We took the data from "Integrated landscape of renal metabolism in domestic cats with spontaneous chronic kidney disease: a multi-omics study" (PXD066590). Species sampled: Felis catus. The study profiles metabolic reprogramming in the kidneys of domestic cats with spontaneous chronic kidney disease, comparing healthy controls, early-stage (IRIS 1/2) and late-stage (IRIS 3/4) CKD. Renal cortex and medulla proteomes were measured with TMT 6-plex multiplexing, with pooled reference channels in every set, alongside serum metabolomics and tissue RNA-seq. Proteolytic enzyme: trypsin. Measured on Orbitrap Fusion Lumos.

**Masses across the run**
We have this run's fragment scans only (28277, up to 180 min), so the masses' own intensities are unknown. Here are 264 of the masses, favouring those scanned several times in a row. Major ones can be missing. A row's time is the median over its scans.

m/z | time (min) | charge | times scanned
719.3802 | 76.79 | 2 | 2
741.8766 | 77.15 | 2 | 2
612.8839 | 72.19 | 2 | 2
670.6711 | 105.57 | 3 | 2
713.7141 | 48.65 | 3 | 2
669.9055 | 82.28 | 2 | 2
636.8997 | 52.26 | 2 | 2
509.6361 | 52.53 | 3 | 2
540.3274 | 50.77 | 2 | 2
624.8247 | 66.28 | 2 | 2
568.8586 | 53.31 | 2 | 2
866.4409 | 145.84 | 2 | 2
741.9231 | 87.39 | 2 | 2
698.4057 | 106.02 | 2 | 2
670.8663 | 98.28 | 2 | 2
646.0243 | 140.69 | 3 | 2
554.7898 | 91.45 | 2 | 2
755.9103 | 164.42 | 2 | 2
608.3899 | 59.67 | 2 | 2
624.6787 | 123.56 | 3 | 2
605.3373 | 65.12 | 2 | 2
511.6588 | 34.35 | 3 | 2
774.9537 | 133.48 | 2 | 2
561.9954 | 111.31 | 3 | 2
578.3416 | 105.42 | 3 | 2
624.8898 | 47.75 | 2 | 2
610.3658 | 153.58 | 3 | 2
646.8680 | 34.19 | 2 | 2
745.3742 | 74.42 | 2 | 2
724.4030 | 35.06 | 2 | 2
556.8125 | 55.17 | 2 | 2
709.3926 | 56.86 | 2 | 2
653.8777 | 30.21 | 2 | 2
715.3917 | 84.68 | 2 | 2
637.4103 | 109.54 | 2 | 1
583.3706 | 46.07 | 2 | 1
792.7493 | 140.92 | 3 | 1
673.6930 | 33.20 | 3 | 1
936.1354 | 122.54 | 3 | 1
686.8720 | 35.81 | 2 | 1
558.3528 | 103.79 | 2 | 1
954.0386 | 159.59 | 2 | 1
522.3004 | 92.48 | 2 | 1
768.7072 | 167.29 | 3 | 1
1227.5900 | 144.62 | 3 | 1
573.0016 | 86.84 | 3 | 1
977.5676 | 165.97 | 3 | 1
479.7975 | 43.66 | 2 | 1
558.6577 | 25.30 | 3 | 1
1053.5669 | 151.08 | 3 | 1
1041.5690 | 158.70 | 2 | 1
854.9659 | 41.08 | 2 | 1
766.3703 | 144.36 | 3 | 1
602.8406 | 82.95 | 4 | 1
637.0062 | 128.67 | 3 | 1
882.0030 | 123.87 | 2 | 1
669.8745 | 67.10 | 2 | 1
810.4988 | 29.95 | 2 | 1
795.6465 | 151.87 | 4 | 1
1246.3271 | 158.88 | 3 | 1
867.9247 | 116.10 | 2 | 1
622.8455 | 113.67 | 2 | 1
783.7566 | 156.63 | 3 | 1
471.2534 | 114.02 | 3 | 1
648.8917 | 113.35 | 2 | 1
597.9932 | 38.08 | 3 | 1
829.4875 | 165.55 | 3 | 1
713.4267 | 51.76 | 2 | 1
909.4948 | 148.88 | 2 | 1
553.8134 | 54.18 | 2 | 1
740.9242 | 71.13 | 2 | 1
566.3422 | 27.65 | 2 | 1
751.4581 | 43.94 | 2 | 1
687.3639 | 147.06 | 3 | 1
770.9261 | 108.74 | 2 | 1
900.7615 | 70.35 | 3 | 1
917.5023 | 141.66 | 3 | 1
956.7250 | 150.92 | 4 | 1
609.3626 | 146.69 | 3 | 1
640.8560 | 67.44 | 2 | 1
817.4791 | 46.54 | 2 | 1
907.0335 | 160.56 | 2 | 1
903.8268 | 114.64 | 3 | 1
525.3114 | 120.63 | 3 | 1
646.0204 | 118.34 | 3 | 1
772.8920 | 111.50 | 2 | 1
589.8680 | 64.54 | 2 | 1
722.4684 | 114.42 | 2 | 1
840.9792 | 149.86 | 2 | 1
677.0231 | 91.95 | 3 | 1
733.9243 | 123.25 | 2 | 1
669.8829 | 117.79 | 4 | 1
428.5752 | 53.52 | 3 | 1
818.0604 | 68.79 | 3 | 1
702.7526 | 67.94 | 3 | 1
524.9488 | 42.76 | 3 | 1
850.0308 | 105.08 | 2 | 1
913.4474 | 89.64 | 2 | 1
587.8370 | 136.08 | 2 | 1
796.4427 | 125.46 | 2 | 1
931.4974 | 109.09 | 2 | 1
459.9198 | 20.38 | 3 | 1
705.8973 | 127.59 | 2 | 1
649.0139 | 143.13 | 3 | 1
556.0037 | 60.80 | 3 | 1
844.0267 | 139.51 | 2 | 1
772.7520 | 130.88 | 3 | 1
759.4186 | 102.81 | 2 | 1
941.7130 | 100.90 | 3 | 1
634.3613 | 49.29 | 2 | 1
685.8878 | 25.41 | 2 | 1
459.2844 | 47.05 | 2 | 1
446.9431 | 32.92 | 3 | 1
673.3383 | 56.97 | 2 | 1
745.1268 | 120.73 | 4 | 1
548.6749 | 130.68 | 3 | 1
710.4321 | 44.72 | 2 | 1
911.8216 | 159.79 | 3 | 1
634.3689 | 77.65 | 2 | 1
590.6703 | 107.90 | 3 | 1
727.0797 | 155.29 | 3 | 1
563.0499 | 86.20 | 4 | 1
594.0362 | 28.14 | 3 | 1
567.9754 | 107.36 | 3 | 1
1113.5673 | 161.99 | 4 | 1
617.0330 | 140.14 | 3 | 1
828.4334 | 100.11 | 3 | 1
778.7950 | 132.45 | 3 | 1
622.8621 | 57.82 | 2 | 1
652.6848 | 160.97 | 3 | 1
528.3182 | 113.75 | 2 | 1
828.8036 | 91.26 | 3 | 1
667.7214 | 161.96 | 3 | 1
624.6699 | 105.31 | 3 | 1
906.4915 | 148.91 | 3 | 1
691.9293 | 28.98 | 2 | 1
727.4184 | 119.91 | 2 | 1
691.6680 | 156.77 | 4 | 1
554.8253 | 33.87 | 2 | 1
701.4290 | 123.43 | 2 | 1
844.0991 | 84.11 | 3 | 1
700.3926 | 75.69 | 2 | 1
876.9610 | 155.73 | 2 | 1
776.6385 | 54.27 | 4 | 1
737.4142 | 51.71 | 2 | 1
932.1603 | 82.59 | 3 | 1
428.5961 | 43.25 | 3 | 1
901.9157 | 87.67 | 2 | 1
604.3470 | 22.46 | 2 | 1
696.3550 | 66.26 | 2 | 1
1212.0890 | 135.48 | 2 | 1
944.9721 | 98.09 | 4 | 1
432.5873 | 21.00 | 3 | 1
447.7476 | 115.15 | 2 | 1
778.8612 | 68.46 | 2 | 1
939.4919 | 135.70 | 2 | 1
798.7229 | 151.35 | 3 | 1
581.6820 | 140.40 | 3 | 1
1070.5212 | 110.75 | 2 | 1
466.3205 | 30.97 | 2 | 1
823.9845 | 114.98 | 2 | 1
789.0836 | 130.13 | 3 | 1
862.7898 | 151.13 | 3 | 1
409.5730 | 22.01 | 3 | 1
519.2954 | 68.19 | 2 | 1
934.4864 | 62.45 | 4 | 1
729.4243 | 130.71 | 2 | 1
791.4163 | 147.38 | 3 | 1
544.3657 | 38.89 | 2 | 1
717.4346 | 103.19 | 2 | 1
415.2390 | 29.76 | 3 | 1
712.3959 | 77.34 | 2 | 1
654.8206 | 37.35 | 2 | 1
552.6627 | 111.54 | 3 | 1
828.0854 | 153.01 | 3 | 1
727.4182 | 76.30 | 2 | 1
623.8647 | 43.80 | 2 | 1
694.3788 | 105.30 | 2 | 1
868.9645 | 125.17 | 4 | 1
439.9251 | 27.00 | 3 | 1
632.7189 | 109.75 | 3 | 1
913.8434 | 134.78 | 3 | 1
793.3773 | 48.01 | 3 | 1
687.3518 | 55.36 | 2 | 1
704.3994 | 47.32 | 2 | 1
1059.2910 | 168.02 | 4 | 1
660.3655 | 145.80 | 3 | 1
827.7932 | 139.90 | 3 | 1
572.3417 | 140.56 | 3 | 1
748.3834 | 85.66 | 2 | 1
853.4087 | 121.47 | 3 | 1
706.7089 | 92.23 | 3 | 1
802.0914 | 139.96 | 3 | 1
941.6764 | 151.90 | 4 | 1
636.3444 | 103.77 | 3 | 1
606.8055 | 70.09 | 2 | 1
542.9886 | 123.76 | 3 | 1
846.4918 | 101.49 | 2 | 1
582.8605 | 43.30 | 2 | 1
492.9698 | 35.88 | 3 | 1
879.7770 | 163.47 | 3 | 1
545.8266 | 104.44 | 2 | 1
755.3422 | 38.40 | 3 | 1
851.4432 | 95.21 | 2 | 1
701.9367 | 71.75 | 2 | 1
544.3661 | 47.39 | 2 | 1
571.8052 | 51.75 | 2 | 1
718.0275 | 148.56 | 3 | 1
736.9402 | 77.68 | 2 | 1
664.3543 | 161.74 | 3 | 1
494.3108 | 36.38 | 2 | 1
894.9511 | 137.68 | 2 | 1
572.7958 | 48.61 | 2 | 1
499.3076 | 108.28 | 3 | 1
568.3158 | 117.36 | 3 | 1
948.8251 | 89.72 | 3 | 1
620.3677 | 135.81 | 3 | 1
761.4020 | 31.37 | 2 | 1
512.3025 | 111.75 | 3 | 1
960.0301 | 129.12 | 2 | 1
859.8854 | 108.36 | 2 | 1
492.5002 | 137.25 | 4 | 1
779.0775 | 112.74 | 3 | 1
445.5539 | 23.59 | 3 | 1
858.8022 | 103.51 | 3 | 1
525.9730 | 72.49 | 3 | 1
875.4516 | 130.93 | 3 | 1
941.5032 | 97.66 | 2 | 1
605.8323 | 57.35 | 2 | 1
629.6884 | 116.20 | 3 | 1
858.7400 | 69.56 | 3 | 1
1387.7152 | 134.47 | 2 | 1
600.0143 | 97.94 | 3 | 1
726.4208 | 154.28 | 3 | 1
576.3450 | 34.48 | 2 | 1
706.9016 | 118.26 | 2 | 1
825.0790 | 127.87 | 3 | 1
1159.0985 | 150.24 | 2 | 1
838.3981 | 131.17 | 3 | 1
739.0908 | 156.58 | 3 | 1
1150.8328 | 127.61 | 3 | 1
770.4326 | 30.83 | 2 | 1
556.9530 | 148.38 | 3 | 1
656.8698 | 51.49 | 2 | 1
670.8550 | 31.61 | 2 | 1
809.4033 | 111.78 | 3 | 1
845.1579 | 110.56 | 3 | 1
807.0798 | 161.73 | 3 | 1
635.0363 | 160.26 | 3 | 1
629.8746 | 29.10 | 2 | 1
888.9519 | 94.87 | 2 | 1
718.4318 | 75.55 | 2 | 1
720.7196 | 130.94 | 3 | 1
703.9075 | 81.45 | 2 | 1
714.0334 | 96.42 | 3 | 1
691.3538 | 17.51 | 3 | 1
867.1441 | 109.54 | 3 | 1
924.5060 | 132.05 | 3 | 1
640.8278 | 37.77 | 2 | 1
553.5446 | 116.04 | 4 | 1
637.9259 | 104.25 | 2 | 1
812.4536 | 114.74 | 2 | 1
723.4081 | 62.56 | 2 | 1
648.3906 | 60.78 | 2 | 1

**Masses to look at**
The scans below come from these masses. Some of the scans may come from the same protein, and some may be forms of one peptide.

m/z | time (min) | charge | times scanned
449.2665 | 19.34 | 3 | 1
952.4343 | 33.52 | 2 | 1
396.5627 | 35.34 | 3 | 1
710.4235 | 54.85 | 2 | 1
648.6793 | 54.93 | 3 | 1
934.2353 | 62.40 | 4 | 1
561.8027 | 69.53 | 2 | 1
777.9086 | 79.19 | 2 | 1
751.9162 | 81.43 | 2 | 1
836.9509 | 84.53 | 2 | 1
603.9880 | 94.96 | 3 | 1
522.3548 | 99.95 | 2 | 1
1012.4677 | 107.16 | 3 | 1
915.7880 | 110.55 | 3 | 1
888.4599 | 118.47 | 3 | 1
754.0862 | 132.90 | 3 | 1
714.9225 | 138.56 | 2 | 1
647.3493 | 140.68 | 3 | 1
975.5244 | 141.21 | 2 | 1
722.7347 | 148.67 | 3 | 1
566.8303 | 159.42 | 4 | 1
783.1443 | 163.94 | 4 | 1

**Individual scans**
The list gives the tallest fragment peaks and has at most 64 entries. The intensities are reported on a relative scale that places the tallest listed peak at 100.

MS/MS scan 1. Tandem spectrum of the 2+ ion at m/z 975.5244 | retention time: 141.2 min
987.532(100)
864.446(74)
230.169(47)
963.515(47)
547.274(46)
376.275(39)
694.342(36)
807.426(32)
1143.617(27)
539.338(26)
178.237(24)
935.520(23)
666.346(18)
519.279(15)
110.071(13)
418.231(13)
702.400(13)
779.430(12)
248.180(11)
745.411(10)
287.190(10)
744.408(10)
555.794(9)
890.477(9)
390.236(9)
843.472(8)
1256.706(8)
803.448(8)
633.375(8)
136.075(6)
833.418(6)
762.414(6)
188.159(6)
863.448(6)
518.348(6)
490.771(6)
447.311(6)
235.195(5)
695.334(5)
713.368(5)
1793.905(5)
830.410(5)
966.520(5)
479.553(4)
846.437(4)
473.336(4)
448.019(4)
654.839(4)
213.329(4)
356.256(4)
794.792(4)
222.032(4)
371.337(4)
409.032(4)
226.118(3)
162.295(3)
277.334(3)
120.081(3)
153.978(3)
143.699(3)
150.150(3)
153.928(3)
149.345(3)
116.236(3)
Fragment matches:
m/z 120.08: immonium F
m/z 136.08: immonium Y
m/z 230.17: tag ion
m/z 287.19: b1
m/z 376.28: y1
m/z 390.24: a2
m/z 418.23: b2
m/z 519.28: a3
m/z 539.34: y2
m/z 547.27: b3
m/z 666.35: a4
m/z 694.34: b4
m/z 702.40: y3
m/z 779.43: a5
m/z 803.45: y4
m/z 807.43: b5
m/z 846.44: b6-H2O
m/z 864.45: b6
m/z 890.48: y5
m/z 935.52: a7
m/z 963.52: b7
m/z 966.52: precursor-H2O^2
m/z 987.53: y6
m/z 1143.62: y8
m/z 1256.71: y9
Hits:
* (tmt)-GMEFLGVPSTYYK(tmt) (very strong)

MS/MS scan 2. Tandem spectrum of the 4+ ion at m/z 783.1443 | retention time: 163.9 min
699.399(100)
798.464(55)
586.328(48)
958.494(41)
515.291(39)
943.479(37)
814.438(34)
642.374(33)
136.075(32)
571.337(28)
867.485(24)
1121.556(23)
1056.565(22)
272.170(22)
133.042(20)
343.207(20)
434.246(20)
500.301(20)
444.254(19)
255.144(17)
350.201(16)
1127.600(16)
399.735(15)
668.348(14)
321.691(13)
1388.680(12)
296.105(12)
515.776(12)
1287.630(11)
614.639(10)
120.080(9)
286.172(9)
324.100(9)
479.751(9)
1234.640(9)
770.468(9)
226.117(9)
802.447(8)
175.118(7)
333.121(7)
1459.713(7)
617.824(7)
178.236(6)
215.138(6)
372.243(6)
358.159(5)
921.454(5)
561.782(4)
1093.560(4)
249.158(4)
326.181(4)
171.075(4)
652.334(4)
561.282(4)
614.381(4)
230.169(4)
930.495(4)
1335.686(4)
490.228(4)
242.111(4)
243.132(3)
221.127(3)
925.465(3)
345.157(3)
Fragment matches:
m/z 120.08: immonium F
m/z 133.04: immonium C(cam)
m/z 136.08: immonium Y
m/z 175.12: y1
m/z 215.14: internal IT
m/z 230.17: tag ion
m/z 243.13: internal LE
m/z 255.14: y2-NH3
m/z 272.17: y2
m/z 296.11: internal C(cam)Y-CO
m/z 324.10: internal C(cam)Y
m/z 326.18: y3-NH3
m/z 333.12: internal ATC(cam)
m/z 343.21: y3
m/z 345.16: internal C(cam)AL
m/z 358.16: internal LED
m/z 372.24: b2
m/z 444.25: y4
m/z 500.30: b3
m/z 515.29: y5
m/z 571.34: b4
m/z 586.33: y6
m/z 614.38: a5
m/z 642.37: b5
m/z 699.40: b6
m/z 770.47: a7
m/z 798.46: b7
m/z 814.44: y8
m/z 925.47: y9-H2O
m/z 930.50: a8
m/z 943.48: y9
m/z 958.49: b8
m/z 1056.57: y10
m/z 1093.56: a9
m/z 1121.56: b9
m/z 1127.60: y11
m/z 1234.64: b10
m/z 1287.63: y12
m/z 1335.69: b11
m/z 1388.68: y13
m/z 1459.71: y14
Hits:
* (tmt)-AAQAAGVC(cam)YITSTFATC(cam)ALEDIAATAPR (very strong)

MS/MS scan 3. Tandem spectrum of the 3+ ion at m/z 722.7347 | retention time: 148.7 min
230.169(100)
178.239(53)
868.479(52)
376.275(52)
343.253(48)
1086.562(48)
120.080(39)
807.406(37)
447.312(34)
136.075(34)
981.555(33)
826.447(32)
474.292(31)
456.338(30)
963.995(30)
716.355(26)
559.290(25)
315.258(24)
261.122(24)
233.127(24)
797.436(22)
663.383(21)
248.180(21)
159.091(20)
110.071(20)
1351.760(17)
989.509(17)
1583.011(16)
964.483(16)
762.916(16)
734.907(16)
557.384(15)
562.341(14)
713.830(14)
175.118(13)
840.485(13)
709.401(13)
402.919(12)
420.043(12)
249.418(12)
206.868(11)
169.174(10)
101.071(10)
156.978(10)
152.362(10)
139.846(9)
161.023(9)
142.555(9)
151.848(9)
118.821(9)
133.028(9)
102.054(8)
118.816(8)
Fragment matches:
m/z 102.05: immonium E
m/z 136.08: immonium Y
m/z 230.17: tag ion
m/z 376.28: y1
m/z 447.31: y2
m/z 474.29: b2
m/z 562.34: y3
m/z 663.38: y4
m/z 797.44: b5
m/z 826.45: y5
m/z 840.49: a6
m/z 868.48: b6
m/z 981.56: b7
m/z 989.51: y6
m/z 1086.56: y7
m/z 1351.76: y10-H2O
Hits:
* (tmt)-MLPPEALVPYYTDAK(tmt) (very strong)

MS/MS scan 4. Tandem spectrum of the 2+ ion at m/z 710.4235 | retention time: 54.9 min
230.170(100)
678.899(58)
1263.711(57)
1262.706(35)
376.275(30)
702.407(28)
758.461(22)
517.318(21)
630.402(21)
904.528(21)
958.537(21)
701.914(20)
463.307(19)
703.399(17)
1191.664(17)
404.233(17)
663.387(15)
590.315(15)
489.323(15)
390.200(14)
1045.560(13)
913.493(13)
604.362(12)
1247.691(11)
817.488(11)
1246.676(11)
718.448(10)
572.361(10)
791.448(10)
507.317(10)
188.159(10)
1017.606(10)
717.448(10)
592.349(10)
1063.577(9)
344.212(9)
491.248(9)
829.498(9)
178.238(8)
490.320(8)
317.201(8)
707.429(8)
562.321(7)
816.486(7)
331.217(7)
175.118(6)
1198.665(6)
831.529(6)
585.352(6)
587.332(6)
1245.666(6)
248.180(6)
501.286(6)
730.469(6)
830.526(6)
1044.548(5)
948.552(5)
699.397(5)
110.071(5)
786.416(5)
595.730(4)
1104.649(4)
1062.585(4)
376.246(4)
Fragment matches:
m/z 230.17: tag ion
m/z 376.28: y1
m/z 390.20: b1
m/z 490.32: y2
m/z 491.25: b2
m/z 507.32: y7-NH3^2
m/z 562.32: a3
m/z 587.33: y3-NH3
m/z 590.32: b3
m/z 604.36: y3
m/z 701.91: precursor-NH3^2
m/z 703.40: b4
m/z 717.45: y4
m/z 816.49: b5
m/z 830.53: y5
m/z 831.53: y5 M+1
m/z 913.49: b6-NH3
Hits:
* (tmt)-C(cam)TVILNNK(tmt) (very strong)

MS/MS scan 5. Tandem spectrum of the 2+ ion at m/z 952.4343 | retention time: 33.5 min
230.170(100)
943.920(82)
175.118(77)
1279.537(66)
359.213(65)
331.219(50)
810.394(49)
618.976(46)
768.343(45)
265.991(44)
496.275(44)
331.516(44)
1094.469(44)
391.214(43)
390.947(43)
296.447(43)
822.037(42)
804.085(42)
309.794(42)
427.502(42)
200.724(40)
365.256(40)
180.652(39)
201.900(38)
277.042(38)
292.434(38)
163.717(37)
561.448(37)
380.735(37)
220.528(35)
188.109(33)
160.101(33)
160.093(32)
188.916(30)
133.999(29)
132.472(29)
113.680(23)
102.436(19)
Fragment matches:
m/z 175.12: y1
m/z 230.17: tag ion
m/z 331.22: a1
m/z 359.21: b1
m/z 496.28: b2
m/z 768.34: y6
m/z 810.39: b5
m/z 943.92: precursor-NH3^2
m/z 1094.47: y8
m/z 1279.54: y10
Hits:
* (tmt)-EHEGQYYC(cam)TAFNR (very strong)

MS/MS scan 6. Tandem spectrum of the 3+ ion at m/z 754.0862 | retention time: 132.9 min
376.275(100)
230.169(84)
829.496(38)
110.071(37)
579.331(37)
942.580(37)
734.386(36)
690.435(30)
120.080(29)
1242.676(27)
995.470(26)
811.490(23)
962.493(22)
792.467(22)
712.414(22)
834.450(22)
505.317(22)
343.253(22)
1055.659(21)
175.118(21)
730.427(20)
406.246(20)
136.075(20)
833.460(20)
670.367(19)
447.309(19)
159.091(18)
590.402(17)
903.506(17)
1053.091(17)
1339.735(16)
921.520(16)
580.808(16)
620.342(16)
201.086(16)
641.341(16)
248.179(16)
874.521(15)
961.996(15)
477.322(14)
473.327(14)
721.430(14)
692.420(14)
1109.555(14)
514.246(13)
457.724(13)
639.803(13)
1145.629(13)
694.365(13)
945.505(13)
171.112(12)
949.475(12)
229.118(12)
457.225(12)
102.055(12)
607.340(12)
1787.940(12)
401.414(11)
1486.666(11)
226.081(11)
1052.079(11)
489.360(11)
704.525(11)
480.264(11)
Fragment matches:
m/z 102.06: immonium E
m/z 230.17: tag ion
m/z 343.25: b1
m/z 376.28: y1
m/z 505.32: y2
m/z 620.34: y3
m/z 712.41: b5-H2O
m/z 730.43: b5
m/z 734.39: y4
m/z 811.49: b6-H2O
m/z 829.50: b6
m/z 833.46: y5
m/z 942.58: b7
m/z 962.49: y6
m/z 1055.66: b8
Hits:
* (tmt)-IQSATVLLNEEVNDEK(tmt) (very strong)

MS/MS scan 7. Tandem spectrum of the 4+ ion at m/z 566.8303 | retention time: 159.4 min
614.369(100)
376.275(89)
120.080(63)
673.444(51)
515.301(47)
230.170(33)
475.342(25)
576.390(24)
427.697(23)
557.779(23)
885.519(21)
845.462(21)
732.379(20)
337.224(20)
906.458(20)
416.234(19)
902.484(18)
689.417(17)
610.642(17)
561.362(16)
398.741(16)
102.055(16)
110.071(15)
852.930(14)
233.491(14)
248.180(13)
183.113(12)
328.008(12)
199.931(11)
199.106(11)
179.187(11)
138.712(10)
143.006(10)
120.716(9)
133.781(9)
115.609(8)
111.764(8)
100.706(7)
Fragment matches:
m/z 120.08: immonium F
m/z 199.11: internal PT
m/z 230.17: tag ion
m/z 337.22: y4^2
m/z 376.28: y1
m/z 416.23: b2
m/z 475.34: y2
m/z 515.30: b3
m/z 576.39: y3
m/z 614.37: b4
m/z 673.44: y4
m/z 885.52: b7
Hits:
* (tmt)-ADVVISAFGSVLSDPTVK(tmt) selected as M+1 (strong)

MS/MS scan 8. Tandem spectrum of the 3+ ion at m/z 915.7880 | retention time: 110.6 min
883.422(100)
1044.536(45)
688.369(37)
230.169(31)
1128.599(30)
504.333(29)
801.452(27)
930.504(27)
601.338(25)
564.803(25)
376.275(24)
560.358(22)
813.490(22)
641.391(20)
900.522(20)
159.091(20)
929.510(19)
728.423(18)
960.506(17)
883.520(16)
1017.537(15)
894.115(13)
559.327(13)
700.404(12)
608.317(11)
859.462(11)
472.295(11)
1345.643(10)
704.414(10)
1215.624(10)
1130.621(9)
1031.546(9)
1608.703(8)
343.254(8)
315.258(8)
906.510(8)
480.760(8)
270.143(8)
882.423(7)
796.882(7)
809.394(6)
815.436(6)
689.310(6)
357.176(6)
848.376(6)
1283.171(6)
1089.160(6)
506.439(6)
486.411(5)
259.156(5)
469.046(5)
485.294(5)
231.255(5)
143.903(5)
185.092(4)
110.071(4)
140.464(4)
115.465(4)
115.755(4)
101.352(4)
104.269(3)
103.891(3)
Fragment matches:
m/z 110.07: immonium H
m/z 159.09: immonium W
m/z 185.09: internal SP
m/z 230.17: tag ion
m/z 270.14: internal PAT
m/z 357.18: internal LQD
m/z 376.28: y1
m/z 480.76: y6^2
m/z 504.33: y2
m/z 559.33: b3
m/z 564.80: y8^2
m/z 608.32: y9^2
m/z 641.39: y3
m/z 688.37: b4
m/z 728.42: y4
m/z 801.45: b5
m/z 859.46: y5
m/z 929.51: b6
m/z 960.51: y6
m/z 1031.55: y7
m/z 1044.54: b7
m/z 1128.60: y8
m/z 1215.62: y9
m/z 1345.64: b9
Hits:
* (tmt)-SIEELQDWDGQSPATMSHQK(tmt) (very strong)

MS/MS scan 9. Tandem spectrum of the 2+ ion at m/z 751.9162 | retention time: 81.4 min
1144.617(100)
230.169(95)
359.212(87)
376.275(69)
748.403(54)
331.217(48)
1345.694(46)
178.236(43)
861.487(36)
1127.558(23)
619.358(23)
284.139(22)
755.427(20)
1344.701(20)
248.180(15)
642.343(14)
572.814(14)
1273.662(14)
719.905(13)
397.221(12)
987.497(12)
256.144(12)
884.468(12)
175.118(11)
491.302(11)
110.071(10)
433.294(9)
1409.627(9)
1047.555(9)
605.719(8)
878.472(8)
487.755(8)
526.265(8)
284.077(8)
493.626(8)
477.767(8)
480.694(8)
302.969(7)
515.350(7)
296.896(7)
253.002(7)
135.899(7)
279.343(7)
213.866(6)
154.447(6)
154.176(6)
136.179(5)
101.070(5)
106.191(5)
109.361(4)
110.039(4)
Fragment matches:
m/z 101.07: immonium Q
m/z 230.17: tag ion
m/z 256.14: internal PW-CO
m/z 284.14: internal PW
m/z 331.22: a1
m/z 359.21: b1
m/z 376.28: y1
m/z 397.22: internal PWI
m/z 491.30: y2
m/z 526.27: internal PWIE
m/z 572.81: y7^2
m/z 619.36: y3
m/z 642.34: b3
m/z 748.40: y4
m/z 755.43: b4
m/z 861.49: y5
m/z 884.47: b5
m/z 1047.56: y6
m/z 1127.56: b7
m/z 1144.62: y7
Hits:
* (tmt)-EPWIEQDK(tmt) (very strong)

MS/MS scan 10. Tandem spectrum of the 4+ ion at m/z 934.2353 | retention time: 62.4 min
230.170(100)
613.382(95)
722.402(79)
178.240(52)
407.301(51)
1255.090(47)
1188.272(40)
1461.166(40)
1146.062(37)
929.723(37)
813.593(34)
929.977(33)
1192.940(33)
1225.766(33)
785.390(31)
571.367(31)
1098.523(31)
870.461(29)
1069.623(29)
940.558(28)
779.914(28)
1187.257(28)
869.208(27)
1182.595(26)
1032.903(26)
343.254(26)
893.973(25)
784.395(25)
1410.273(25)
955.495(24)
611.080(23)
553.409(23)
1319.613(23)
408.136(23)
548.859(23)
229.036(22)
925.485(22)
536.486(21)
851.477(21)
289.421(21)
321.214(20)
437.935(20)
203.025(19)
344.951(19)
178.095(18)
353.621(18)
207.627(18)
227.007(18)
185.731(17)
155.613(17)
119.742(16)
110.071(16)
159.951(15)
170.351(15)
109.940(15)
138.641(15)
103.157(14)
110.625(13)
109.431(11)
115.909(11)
Fragment matches:
m/z 110.07: immonium H
m/z 230.17: tag ion
m/z 343.25: b1
m/z 407.30: b3^2
m/z 548.86: b6^2
m/z 613.38: b7^2
m/z 722.40: y8^2
m/z 779.91: y9^2
m/z 813.59: b3
m/z 851.48: b11^2
m/z 870.46: y5
m/z 929.72: precursor-H2O^4
m/z 929.98: precursor-NH3^4
m/z 955.50: b19^3
m/z 1098.52: y14^2
m/z 1146.06: b16^2
m/z 1225.77: b7
m/z 1255.09: y17^2
m/z 1319.61: y18^2
m/z 1461.17: y21^2
Hits:
* (tmt)-LLK(tmt)PGEEPSEYTDEEDTK(tmt)DHNK(tmt)QD (strong)

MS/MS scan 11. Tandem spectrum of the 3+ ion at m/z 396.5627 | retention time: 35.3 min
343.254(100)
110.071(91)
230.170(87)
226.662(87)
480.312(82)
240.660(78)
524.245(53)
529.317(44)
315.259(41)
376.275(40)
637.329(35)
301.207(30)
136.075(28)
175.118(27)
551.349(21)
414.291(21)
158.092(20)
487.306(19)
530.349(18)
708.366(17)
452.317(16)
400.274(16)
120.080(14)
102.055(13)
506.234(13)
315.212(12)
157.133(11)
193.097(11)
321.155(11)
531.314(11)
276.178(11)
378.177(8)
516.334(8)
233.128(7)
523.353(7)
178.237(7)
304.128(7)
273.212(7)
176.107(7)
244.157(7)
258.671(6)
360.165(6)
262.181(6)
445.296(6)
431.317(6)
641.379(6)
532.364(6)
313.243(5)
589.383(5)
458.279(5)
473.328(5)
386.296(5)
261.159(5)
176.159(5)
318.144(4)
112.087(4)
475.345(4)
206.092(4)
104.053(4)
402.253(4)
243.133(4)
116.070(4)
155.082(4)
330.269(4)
Fragment matches:
m/z 102.06: immonium E
m/z 110.07: immonium H
m/z 112.09: immonium R-NH3
m/z 136.08: immonium Y
m/z 158.09: y1-NH3
m/z 175.12: y1
m/z 230.17: tag ion
m/z 240.66: b2^2
m/z 243.13: internal LE
m/z 276.18: b3^2
m/z 315.26: a1
m/z 321.16: y2-NH3
m/z 343.25: b1
m/z 378.18: y3-NH3
m/z 452.32: a2
m/z 480.31: b2
m/z 506.23: y4-H2O
m/z 523.35: a3
m/z 524.25: y4
m/z 551.35: b3
m/z 637.33: y5
m/z 708.37: y6
Hits:
* (tmt)-IHALEGYR (very strong)

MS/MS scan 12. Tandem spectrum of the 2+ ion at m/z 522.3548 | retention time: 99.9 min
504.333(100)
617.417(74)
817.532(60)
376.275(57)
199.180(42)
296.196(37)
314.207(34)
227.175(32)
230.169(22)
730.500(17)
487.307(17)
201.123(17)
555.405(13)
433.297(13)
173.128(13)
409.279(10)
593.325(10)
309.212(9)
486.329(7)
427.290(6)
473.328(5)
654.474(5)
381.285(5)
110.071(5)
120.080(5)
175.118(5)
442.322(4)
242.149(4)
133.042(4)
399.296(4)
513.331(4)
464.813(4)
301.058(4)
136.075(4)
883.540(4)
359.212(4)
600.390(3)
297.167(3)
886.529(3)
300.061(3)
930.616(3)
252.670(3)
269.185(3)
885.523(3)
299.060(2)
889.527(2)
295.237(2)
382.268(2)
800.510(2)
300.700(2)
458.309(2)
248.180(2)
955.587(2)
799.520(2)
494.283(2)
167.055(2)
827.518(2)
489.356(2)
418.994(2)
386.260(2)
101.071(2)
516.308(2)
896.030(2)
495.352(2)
Fragment matches:
m/z 101.07: immonium Q
m/z 173.13: internal LS-CO
m/z 199.18: a2
m/z 201.12: internal LS
m/z 227.18: b2
m/z 230.17: tag ion
m/z 242.15: internal LQ
m/z 296.20: b3-H2O
m/z 314.21: b3
m/z 376.28: y1
m/z 399.30: a4
m/z 409.28: b4-H2O
m/z 427.29: b4
m/z 487.31: y2-NH3
m/z 504.33: y2
m/z 600.39: y3-NH3
m/z 617.42: y3
m/z 730.50: y4
m/z 799.52: y5-H2O
m/z 800.51: y5-NH3
m/z 817.53: y5
m/z 930.62: y6
Hits:
* LLSLLQK(tmt) (moderate)
* LISIIQK(tmt) (very weak)
I/L variants: identical fragment masses.

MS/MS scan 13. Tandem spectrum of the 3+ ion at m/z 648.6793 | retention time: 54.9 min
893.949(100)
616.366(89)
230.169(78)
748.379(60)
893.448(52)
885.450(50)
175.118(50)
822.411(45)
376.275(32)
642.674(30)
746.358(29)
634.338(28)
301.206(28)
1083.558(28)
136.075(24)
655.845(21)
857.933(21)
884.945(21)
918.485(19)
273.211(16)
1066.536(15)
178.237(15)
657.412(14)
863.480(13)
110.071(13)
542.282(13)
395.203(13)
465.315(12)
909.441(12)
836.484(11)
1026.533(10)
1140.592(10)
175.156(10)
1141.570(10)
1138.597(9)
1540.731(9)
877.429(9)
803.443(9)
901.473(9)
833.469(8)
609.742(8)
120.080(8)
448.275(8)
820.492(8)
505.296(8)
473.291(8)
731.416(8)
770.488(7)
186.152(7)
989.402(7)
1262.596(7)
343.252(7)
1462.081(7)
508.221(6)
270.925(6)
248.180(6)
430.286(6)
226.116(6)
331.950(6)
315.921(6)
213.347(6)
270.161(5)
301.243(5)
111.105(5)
Fragment matches:
m/z 120.08: immonium F
m/z 136.08: immonium Y
m/z 175.12: y1
m/z 230.17: tag ion
m/z 273.21: a1
m/z 301.21: b1
m/z 448.28: b2
m/z 473.29: internal K(tmt)D
m/z 505.30: b3
m/z 542.28: y7^2
m/z 634.34: b4
m/z 642.67: precursor-H2O^3
m/z 655.85: y9^2
m/z 748.38: b5
m/z 822.41: y12^2
m/z 863.48: y5
m/z 885.45: b12^2
m/z 918.49: b7
m/z 1026.53: y6
m/z 1066.54: y7-NH3
m/z 1083.56: y7
Hits:
* (tmt)-AFGENIGYSEK(tmt)DR (very strong)

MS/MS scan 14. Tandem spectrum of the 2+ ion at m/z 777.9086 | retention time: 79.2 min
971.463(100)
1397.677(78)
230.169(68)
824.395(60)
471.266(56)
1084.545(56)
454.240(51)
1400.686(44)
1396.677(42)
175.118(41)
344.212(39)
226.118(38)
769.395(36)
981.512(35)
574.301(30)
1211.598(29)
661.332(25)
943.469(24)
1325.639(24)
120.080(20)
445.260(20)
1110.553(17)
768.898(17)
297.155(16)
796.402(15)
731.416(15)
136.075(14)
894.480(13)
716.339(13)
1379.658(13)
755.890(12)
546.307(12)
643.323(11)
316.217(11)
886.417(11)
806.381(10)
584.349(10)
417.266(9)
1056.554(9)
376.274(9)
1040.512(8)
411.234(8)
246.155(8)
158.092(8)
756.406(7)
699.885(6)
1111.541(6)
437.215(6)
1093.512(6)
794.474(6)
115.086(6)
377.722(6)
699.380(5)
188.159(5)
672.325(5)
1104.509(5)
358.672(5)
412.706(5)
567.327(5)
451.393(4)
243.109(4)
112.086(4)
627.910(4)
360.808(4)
Fragment matches:
m/z 112.09: immonium R-NH3
m/z 120.08: immonium F
m/z 136.08: immonium Y
m/z 158.09: y1-NH3
m/z 175.12: y1
m/z 226.12: internal PQ
m/z 230.17: tag ion
m/z 246.16: y2
m/z 297.16: internal PQA
m/z 316.22: a1
m/z 344.21: b1
m/z 417.27: a2
m/z 445.26: b2
m/z 454.24: y4-NH3
m/z 471.27: y4
m/z 546.31: a3
m/z 567.33: y5-NH3
m/z 574.30: b3
m/z 584.35: y5
m/z 643.32: b4-H2O
m/z 661.33: b4
m/z 731.42: y6
m/z 768.90: precursor-H2O^2
m/z 769.40: precursor-NH3^2
m/z 796.40: a5
m/z 806.38: b5-H2O
m/z 824.40: b5
m/z 894.48: y7
m/z 943.47: a6
m/z 971.46: b6
m/z 981.51: y8
m/z 1056.55: a7
m/z 1084.55: b7
m/z 1110.55: y9
m/z 1211.60: y10
Hits:
* (tmt)-NTESYFIPQAR (very strong)

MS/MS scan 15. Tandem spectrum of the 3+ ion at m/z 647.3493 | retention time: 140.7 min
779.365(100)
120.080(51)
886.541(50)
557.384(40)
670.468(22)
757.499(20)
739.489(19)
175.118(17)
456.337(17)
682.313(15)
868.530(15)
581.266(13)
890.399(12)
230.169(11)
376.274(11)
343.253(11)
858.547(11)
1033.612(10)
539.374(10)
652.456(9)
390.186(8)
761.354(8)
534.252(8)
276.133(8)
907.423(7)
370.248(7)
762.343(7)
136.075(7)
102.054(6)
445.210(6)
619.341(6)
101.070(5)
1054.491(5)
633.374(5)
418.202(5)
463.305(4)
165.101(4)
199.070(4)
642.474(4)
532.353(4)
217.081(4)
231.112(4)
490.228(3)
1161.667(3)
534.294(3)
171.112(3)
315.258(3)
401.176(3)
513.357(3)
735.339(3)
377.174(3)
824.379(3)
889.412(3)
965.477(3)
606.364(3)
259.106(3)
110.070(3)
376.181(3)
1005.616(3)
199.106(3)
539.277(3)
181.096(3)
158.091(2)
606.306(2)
Fragment matches:
m/z 101.07: immonium Q
m/z 102.05: immonium E
m/z 120.08: immonium F
m/z 136.08: immonium Y
m/z 158.09: y1-NH3
m/z 171.11: internal PT-CO
m/z 175.12: y1
m/z 181.10: internal PT-H2O
m/z 199.07: internal SE-H2O
m/z 199.11: internal PT
m/z 217.08: internal SE
m/z 230.17: tag ion
m/z 276.13: internal FQ
m/z 315.26: a1
m/z 343.25: b1
m/z 390.19: y6^2
m/z 401.18: y3-NH3
m/z 418.20: y3
m/z 445.21: y7-H2O^2
m/z 456.34: b2
m/z 490.23: internal QPTY
m/z 539.37: b3-H2O
m/z 557.38: b3
m/z 581.27: y4
m/z 642.47: a4
m/z 652.46: b4-H2O
m/z 670.47: b4
m/z 682.31: y5
m/z 739.49: b5-H2O
m/z 757.50: b5
m/z 761.35: y6-H2O
m/z 762.34: y6-NH3
m/z 779.37: y6
m/z 858.55: a6
m/z 868.53: b6-H2O
m/z 886.54: b6
m/z 889.41: y7-H2O
m/z 890.40: y7-NH3
m/z 907.42: y7
m/z 1005.62: a7
m/z 1033.61: b7
m/z 1054.49: y8
m/z 1161.67: b8
Hits:
* (tmt)-LLTISEFQPTYQDR (very strong)

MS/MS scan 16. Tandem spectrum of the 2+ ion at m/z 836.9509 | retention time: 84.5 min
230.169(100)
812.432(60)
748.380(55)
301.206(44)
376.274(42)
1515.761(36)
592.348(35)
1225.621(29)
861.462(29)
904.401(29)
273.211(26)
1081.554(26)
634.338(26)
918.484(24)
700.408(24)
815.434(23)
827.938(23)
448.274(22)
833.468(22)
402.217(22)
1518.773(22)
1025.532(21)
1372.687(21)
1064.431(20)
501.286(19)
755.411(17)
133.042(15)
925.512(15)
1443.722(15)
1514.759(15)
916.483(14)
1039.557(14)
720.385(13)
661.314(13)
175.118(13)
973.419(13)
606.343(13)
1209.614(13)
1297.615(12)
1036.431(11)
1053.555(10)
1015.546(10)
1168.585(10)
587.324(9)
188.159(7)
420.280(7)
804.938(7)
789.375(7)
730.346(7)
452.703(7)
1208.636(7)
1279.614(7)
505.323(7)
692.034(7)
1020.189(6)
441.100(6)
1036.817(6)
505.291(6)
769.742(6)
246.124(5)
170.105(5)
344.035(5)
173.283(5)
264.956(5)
Against scan 13, this peptide measures about 271.13 Da lighter. Recurring here: that scan's b1, b2, b3, b4, b5 and b7. Moved by the same mass: scan 13's y5 to 592.35 (y3 here), y6 to 755.41 (y4 here), y7 to 812.43 (y5 here).
Fragment matches:
m/z 230.17: tag ion
m/z 273.21: a1
m/z 301.21: b1
m/z 376.27: y1
m/z 420.28: a2
m/z 448.27: b2
m/z 505.29: b3
m/z 592.35: y3
m/z 606.34: a4
m/z 634.34: b4
m/z 720.39: a5
m/z 748.38: b5
m/z 755.41: y4
m/z 812.43: y5
m/z 827.94: precursor-H2O^2
m/z 833.47: a6
m/z 861.46: b6
m/z 918.48: b7
m/z 925.51: y6
m/z 1039.56: y7
m/z 1053.56: a8
m/z 1081.55: b8
m/z 1168.59: b9
m/z 1225.62: y9
m/z 1279.61: b10-H2O
m/z 1297.62: b10
m/z 1372.69: y10
Hits:
* (tmt)-AFGENIGYSEK(tmt) (very strong)

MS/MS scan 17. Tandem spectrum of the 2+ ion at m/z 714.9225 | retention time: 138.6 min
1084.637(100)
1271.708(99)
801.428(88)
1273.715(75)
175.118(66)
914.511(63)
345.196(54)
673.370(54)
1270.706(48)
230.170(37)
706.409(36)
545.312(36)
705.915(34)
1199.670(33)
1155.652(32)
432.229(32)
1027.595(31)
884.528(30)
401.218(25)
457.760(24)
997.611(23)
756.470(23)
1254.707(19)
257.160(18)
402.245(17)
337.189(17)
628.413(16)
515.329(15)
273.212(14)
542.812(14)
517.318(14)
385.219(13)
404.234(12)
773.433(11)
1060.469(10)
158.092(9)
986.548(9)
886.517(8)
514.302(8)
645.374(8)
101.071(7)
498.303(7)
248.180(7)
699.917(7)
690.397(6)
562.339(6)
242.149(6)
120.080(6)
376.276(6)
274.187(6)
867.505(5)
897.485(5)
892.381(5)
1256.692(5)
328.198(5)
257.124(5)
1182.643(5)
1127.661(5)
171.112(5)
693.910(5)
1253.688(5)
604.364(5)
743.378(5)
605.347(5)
Fragment matches:
m/z 101.07: immonium Q
m/z 158.09: y1-NH3
m/z 171.11: internal LG
m/z 175.12: y1
m/z 230.17: tag ion
m/z 242.15: internal LQ
m/z 257.12: internal QQ
m/z 257.16: y2-NH3
m/z 274.19: y2
m/z 328.20: y3-NH3
m/z 345.20: b1
m/z 385.22: y4-NH3
m/z 402.25: y4
m/z 404.23: a2
m/z 432.23: b2
m/z 498.30: y5-NH3
m/z 515.33: y5
m/z 517.32: a3
m/z 545.31: b3
m/z 628.41: y6
m/z 645.37: a4
m/z 673.37: b4
m/z 705.92: precursor-H2O^2
m/z 706.41: precursor-NH3^2
m/z 756.47: y7
m/z 773.43: a5
m/z 801.43: b5
m/z 867.51: y8-NH3
m/z 884.53: y8
m/z 886.52: a6
m/z 897.49: b6-NH3
m/z 914.51: b6
m/z 997.61: y9
m/z 1027.60: b7
m/z 1127.66: a9
m/z 1155.65: b9
Hits:
* (tmt)-DSLQQLLGAVR (very strong)

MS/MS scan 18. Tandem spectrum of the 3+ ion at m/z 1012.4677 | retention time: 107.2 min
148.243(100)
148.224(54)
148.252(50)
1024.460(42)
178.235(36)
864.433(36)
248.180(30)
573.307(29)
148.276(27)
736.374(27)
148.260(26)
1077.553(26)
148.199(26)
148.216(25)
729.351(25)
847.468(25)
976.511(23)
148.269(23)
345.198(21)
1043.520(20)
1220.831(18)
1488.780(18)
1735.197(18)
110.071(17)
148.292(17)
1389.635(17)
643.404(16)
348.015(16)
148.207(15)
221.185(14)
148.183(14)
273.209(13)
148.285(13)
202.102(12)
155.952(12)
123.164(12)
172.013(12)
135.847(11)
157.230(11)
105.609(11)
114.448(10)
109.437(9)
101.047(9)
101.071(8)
Fragment matches:
m/z 101.07: immonium Q
m/z 110.07: immonium H
m/z 345.20: b1
m/z 573.31: b3
m/z 736.37: b4
m/z 847.47: y7
m/z 864.43: b5
m/z 976.51: y8
m/z 1024.46: b6
m/z 1077.55: y9
Hits:
* (tmt)-DVEYQC(cam)IADNC(cam)HSHTEMISEVLR (strong)

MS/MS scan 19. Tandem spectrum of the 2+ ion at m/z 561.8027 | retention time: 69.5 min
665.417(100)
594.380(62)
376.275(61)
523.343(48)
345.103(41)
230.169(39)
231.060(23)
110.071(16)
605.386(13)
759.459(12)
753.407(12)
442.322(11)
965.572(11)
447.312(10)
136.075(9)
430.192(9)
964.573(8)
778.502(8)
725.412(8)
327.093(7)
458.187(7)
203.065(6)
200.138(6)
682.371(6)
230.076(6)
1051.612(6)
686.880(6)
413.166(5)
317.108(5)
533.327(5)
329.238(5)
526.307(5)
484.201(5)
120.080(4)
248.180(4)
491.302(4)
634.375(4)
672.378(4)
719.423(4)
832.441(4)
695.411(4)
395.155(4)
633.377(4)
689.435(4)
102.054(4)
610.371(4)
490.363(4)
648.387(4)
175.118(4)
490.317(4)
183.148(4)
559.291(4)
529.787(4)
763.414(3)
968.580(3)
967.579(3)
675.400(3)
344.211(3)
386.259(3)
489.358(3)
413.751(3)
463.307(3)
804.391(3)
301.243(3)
Fragment matches:
m/z 120.08: immonium F
m/z 203.07: a2
m/z 230.08: internal DN
m/z 230.17: tag ion
m/z 231.06: b2
m/z 317.11: a3
m/z 327.09: b3-H2O
m/z 345.10: b3
m/z 376.28: y1
m/z 430.19: a4
m/z 458.19: b4
m/z 523.34: y2
m/z 594.38: y3
m/z 648.39: y4-NH3
m/z 665.42: y4
m/z 778.50: y5
Hits:
* DDNIAAFK(tmt) (very strong)

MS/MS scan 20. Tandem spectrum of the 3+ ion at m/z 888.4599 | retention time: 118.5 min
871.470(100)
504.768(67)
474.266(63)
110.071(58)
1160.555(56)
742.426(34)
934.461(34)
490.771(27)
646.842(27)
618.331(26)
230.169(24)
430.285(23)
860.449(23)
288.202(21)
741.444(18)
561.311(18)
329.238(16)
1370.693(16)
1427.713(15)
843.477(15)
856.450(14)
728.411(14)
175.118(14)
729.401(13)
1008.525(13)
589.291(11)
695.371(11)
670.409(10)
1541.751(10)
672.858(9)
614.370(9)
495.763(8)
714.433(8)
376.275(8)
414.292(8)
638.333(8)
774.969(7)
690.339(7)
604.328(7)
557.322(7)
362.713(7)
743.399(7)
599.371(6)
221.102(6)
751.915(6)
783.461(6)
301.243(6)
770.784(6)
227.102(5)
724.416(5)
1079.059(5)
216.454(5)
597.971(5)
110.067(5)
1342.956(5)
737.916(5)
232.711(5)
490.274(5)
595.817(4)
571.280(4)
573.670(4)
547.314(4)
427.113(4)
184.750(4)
Fragment matches:
m/z 110.07: immonium H
m/z 175.12: y1
m/z 227.10: internal PE
m/z 230.17: tag ion
m/z 288.20: y2
m/z 301.24: a1
m/z 329.24: b1
m/z 430.29: b2
m/z 474.27: y4
m/z 495.76: b7-H2O^2
m/z 504.77: b7^2
m/z 561.31: b8^2
m/z 571.28: y5-H2O
m/z 589.29: y5
m/z 614.37: b4
m/z 618.33: b9^2
m/z 638.33: b10-NH3^2
m/z 646.84: b10^2
m/z 690.34: y6
m/z 695.37: b11^2
m/z 714.43: a5
m/z 724.42: b5-H2O
m/z 742.43: b5
m/z 743.40: b12-NH3^2
m/z 751.92: b12^2
m/z 843.48: a6
m/z 856.45: b14-NH3^2
m/z 871.47: b6
m/z 934.46: y8
m/z 1008.53: b7
m/z 1160.56: y10
m/z 1370.69: y12
m/z 1427.71: y13
m/z 1541.75: y14
Hits:
* (tmt)-VTPSQEHLNGPLPEPFTN(deam)GEIR selected as M+1 (strong)

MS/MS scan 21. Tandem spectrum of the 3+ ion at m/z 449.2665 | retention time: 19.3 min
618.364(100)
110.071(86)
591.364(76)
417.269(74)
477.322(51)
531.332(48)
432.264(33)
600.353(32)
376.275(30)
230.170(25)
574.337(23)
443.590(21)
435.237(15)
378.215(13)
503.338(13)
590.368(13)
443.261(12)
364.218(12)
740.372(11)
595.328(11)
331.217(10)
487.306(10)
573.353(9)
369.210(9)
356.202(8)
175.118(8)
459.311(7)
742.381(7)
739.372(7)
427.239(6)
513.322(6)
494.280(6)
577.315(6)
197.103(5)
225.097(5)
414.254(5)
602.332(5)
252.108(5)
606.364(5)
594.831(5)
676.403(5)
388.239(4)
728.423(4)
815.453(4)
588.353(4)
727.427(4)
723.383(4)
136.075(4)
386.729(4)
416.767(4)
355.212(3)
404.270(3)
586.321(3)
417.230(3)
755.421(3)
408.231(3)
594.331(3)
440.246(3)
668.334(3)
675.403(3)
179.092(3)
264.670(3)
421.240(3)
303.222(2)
Fragment matches:
m/z 110.07: immonium H
m/z 197.10: internal SH-CO
m/z 225.10: internal SH
m/z 230.17: tag ion
m/z 252.11: internal HN
m/z 303.22: a1
m/z 331.22: b1
m/z 356.20: y4-NH3^2
m/z 369.21: b5-H2O^2
m/z 376.28: y1
m/z 378.22: b5^2
m/z 404.27: a2
m/z 408.23: y5^2
m/z 414.25: b2-H2O
m/z 432.26: b2
m/z 435.24: b6^2
m/z 443.26: precursor-H2O^3
m/z 443.59: precursor-NH3^3
m/z 459.31: y2-H2O
m/z 477.32: y2
m/z 503.34: a3
m/z 513.32: b3-H2O
m/z 531.33: b3
m/z 573.35: y3-H2O
m/z 574.34: y3-NH3
m/z 590.37: a4
m/z 591.36: y3
m/z 600.35: b4-H2O
m/z 618.36: b4
m/z 727.43: a5
m/z 728.42: y4
m/z 755.42: b5
m/z 815.45: y5
Hits:
* (tmt)-TTVSHNTK(tmt) (very strong)

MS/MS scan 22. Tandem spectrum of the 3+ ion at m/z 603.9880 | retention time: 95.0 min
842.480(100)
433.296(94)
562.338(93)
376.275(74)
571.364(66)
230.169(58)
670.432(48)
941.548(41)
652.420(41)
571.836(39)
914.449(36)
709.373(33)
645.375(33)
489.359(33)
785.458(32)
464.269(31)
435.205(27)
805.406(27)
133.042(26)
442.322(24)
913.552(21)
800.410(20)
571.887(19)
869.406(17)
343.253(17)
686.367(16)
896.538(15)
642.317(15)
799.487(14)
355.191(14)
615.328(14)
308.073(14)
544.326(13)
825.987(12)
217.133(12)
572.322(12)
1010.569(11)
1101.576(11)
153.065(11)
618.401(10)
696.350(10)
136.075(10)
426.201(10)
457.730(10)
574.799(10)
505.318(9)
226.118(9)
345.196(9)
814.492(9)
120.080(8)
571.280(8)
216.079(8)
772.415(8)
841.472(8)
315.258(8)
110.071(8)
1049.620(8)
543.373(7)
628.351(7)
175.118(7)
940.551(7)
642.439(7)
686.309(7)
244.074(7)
Fragment matches:
m/z 133.04: immonium C(cam)
m/z 230.17: tag ion
m/z 308.07: internal C(cam)M(ox)
m/z 315.26: a1
m/z 343.25: b1
m/z 355.19: y4^2
m/z 376.28: y1
m/z 426.20: y5-H2O^2
m/z 433.30: y2
m/z 435.21: y5^2
m/z 442.32: b2
m/z 543.37: a3
m/z 544.33: y3-H2O
m/z 562.34: y3
m/z 571.36: b3
m/z 642.44: a4
m/z 645.38: y4-CH4SO
m/z 652.42: b4-H2O
m/z 670.43: b4
m/z 709.37: y4
m/z 785.46: b5
m/z 805.41: y5-CH4SO
m/z 842.48: b6
m/z 869.41: y5
m/z 913.55: a7
m/z 941.55: b7
m/z 1101.58: b8
Hits:
* (tmt)-IVEVN(deam)GVC(cam)M(ox)EGK(tmt) (very strong)

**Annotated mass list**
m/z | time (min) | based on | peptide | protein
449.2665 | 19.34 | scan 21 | (tmt)-TTVSHNTK(tmt) | CYB5R1
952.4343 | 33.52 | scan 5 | (tmt)-EHEGQYYC(cam)TAFNR | PECAM1
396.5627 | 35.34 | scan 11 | (tmt)-IHALEGYR | NARS1
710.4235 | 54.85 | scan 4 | (tmt)-C(cam)TVILNNK(tmt) | PECAM1
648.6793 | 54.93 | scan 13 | (tmt)-AFGENIGYSEK(tmt)DR | ATP1B1
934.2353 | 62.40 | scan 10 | (tmt)-LLK(tmt)PGEEPSEYTDEEDTK(tmt)DHNK(tmt)QD | PGRMC2
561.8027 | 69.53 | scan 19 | DDNIAAFK(tmt) | HAO2
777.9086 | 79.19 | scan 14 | (tmt)-NTESYFIPQAR | PECAM1
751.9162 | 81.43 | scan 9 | (tmt)-EPWIEQDK(tmt) | HPD
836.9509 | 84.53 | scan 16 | (tmt)-AFGENIGYSEK(tmt) | ATP1B1
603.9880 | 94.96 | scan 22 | (tmt)-IVEVN(deam)GVC(cam)M(ox)EGK(tmt) | SLC9A3R1
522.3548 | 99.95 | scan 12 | LLSLLQK(tmt) (I or L uncertain) | SPR
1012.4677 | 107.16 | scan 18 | (tmt)-DVEYQC(cam)IADNC(cam)HSHTEMISEVLR | PECAM1
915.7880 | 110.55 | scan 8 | (tmt)-SIEELQDWDGQSPATMSHQK(tmt) | DPYD
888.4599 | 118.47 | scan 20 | (tmt)-VTPSQEHLNGPLPEPFTN(deam)GEIR selected as M+1 | SLC9A3R1
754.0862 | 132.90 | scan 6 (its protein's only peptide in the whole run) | (tmt)-IQSATVLLNEEVNDEK(tmt) | UBE2Q2 (rests on one peptide)
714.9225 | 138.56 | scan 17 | (tmt)-DSLQQLLGAVR | SPR
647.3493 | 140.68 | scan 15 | (tmt)-LLTISEFQPTYQDR | ATP1B1
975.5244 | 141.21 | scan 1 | (tmt)-GMEFLGVPSTYYK(tmt) | HPD
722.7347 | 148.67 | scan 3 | (tmt)-MLPPEALVPYYTDAK(tmt) | MRPL15
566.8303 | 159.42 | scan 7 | (tmt)-ADVVISAFGSVLSDPTVK(tmt) selected as M+1 | DPYD
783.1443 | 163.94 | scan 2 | (tmt)-AAQAAGVC(cam)YITSTFATC(cam)ALEDIAATAPR | HAO2

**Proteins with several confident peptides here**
- Scans 1 and 9: 2 peptides of 4-hydroxyphenylpyruvate dioxygenase (HPD, A0ABI7Z1G3). These scans cover residues 120-127 and 285-297 of its 393 residues.
- Scans 2 and 19: 2 peptides of FMN hydroxy acid dehydrogenase domain-containing protein (HAO2, A0ABI8A0C7). These scans cover residues 59-66 and 118-145 of its 376 residues.
- Scans 4, 5, 14 and 18: 4 peptides of Platelet endothelial cell adhesion molecule (PECAM1, A0ABI7ZV61). These scans cover residues 90-100, 109-116, 471-493 and 565-577 of its 764 residues.
- Scans 7 and 8: 2 peptides of Dihydropyrimidine dehydrogenase [NADP(+)] (DPYD, A0ABI7YEE6). These scans cover residues 431-448 and 842-861 of its 1045 residues.
- Scans 12 and 17: 2 peptides of Sepiapterin reductase (SPR, A0ABI7XKL8). These scans cover residues 80-90 and 247-253 of its 267 residues.
- Scans 13, 15 and 16: 3 peptides of Sodium/potassium-transporting ATPase subunit beta (ATP1B1, A0ABI7W9M3). These scans cover residues 58-71 and 278-290 of its 303 residues.
- Scans 20 and 22: 2 peptides of Na(+)/H(+) exchange regulatory cofactor NHE-RF (SLC9A3R1, A0ABI8AF27). These scans cover residues 206-217 and 251-272 of its 366 residues.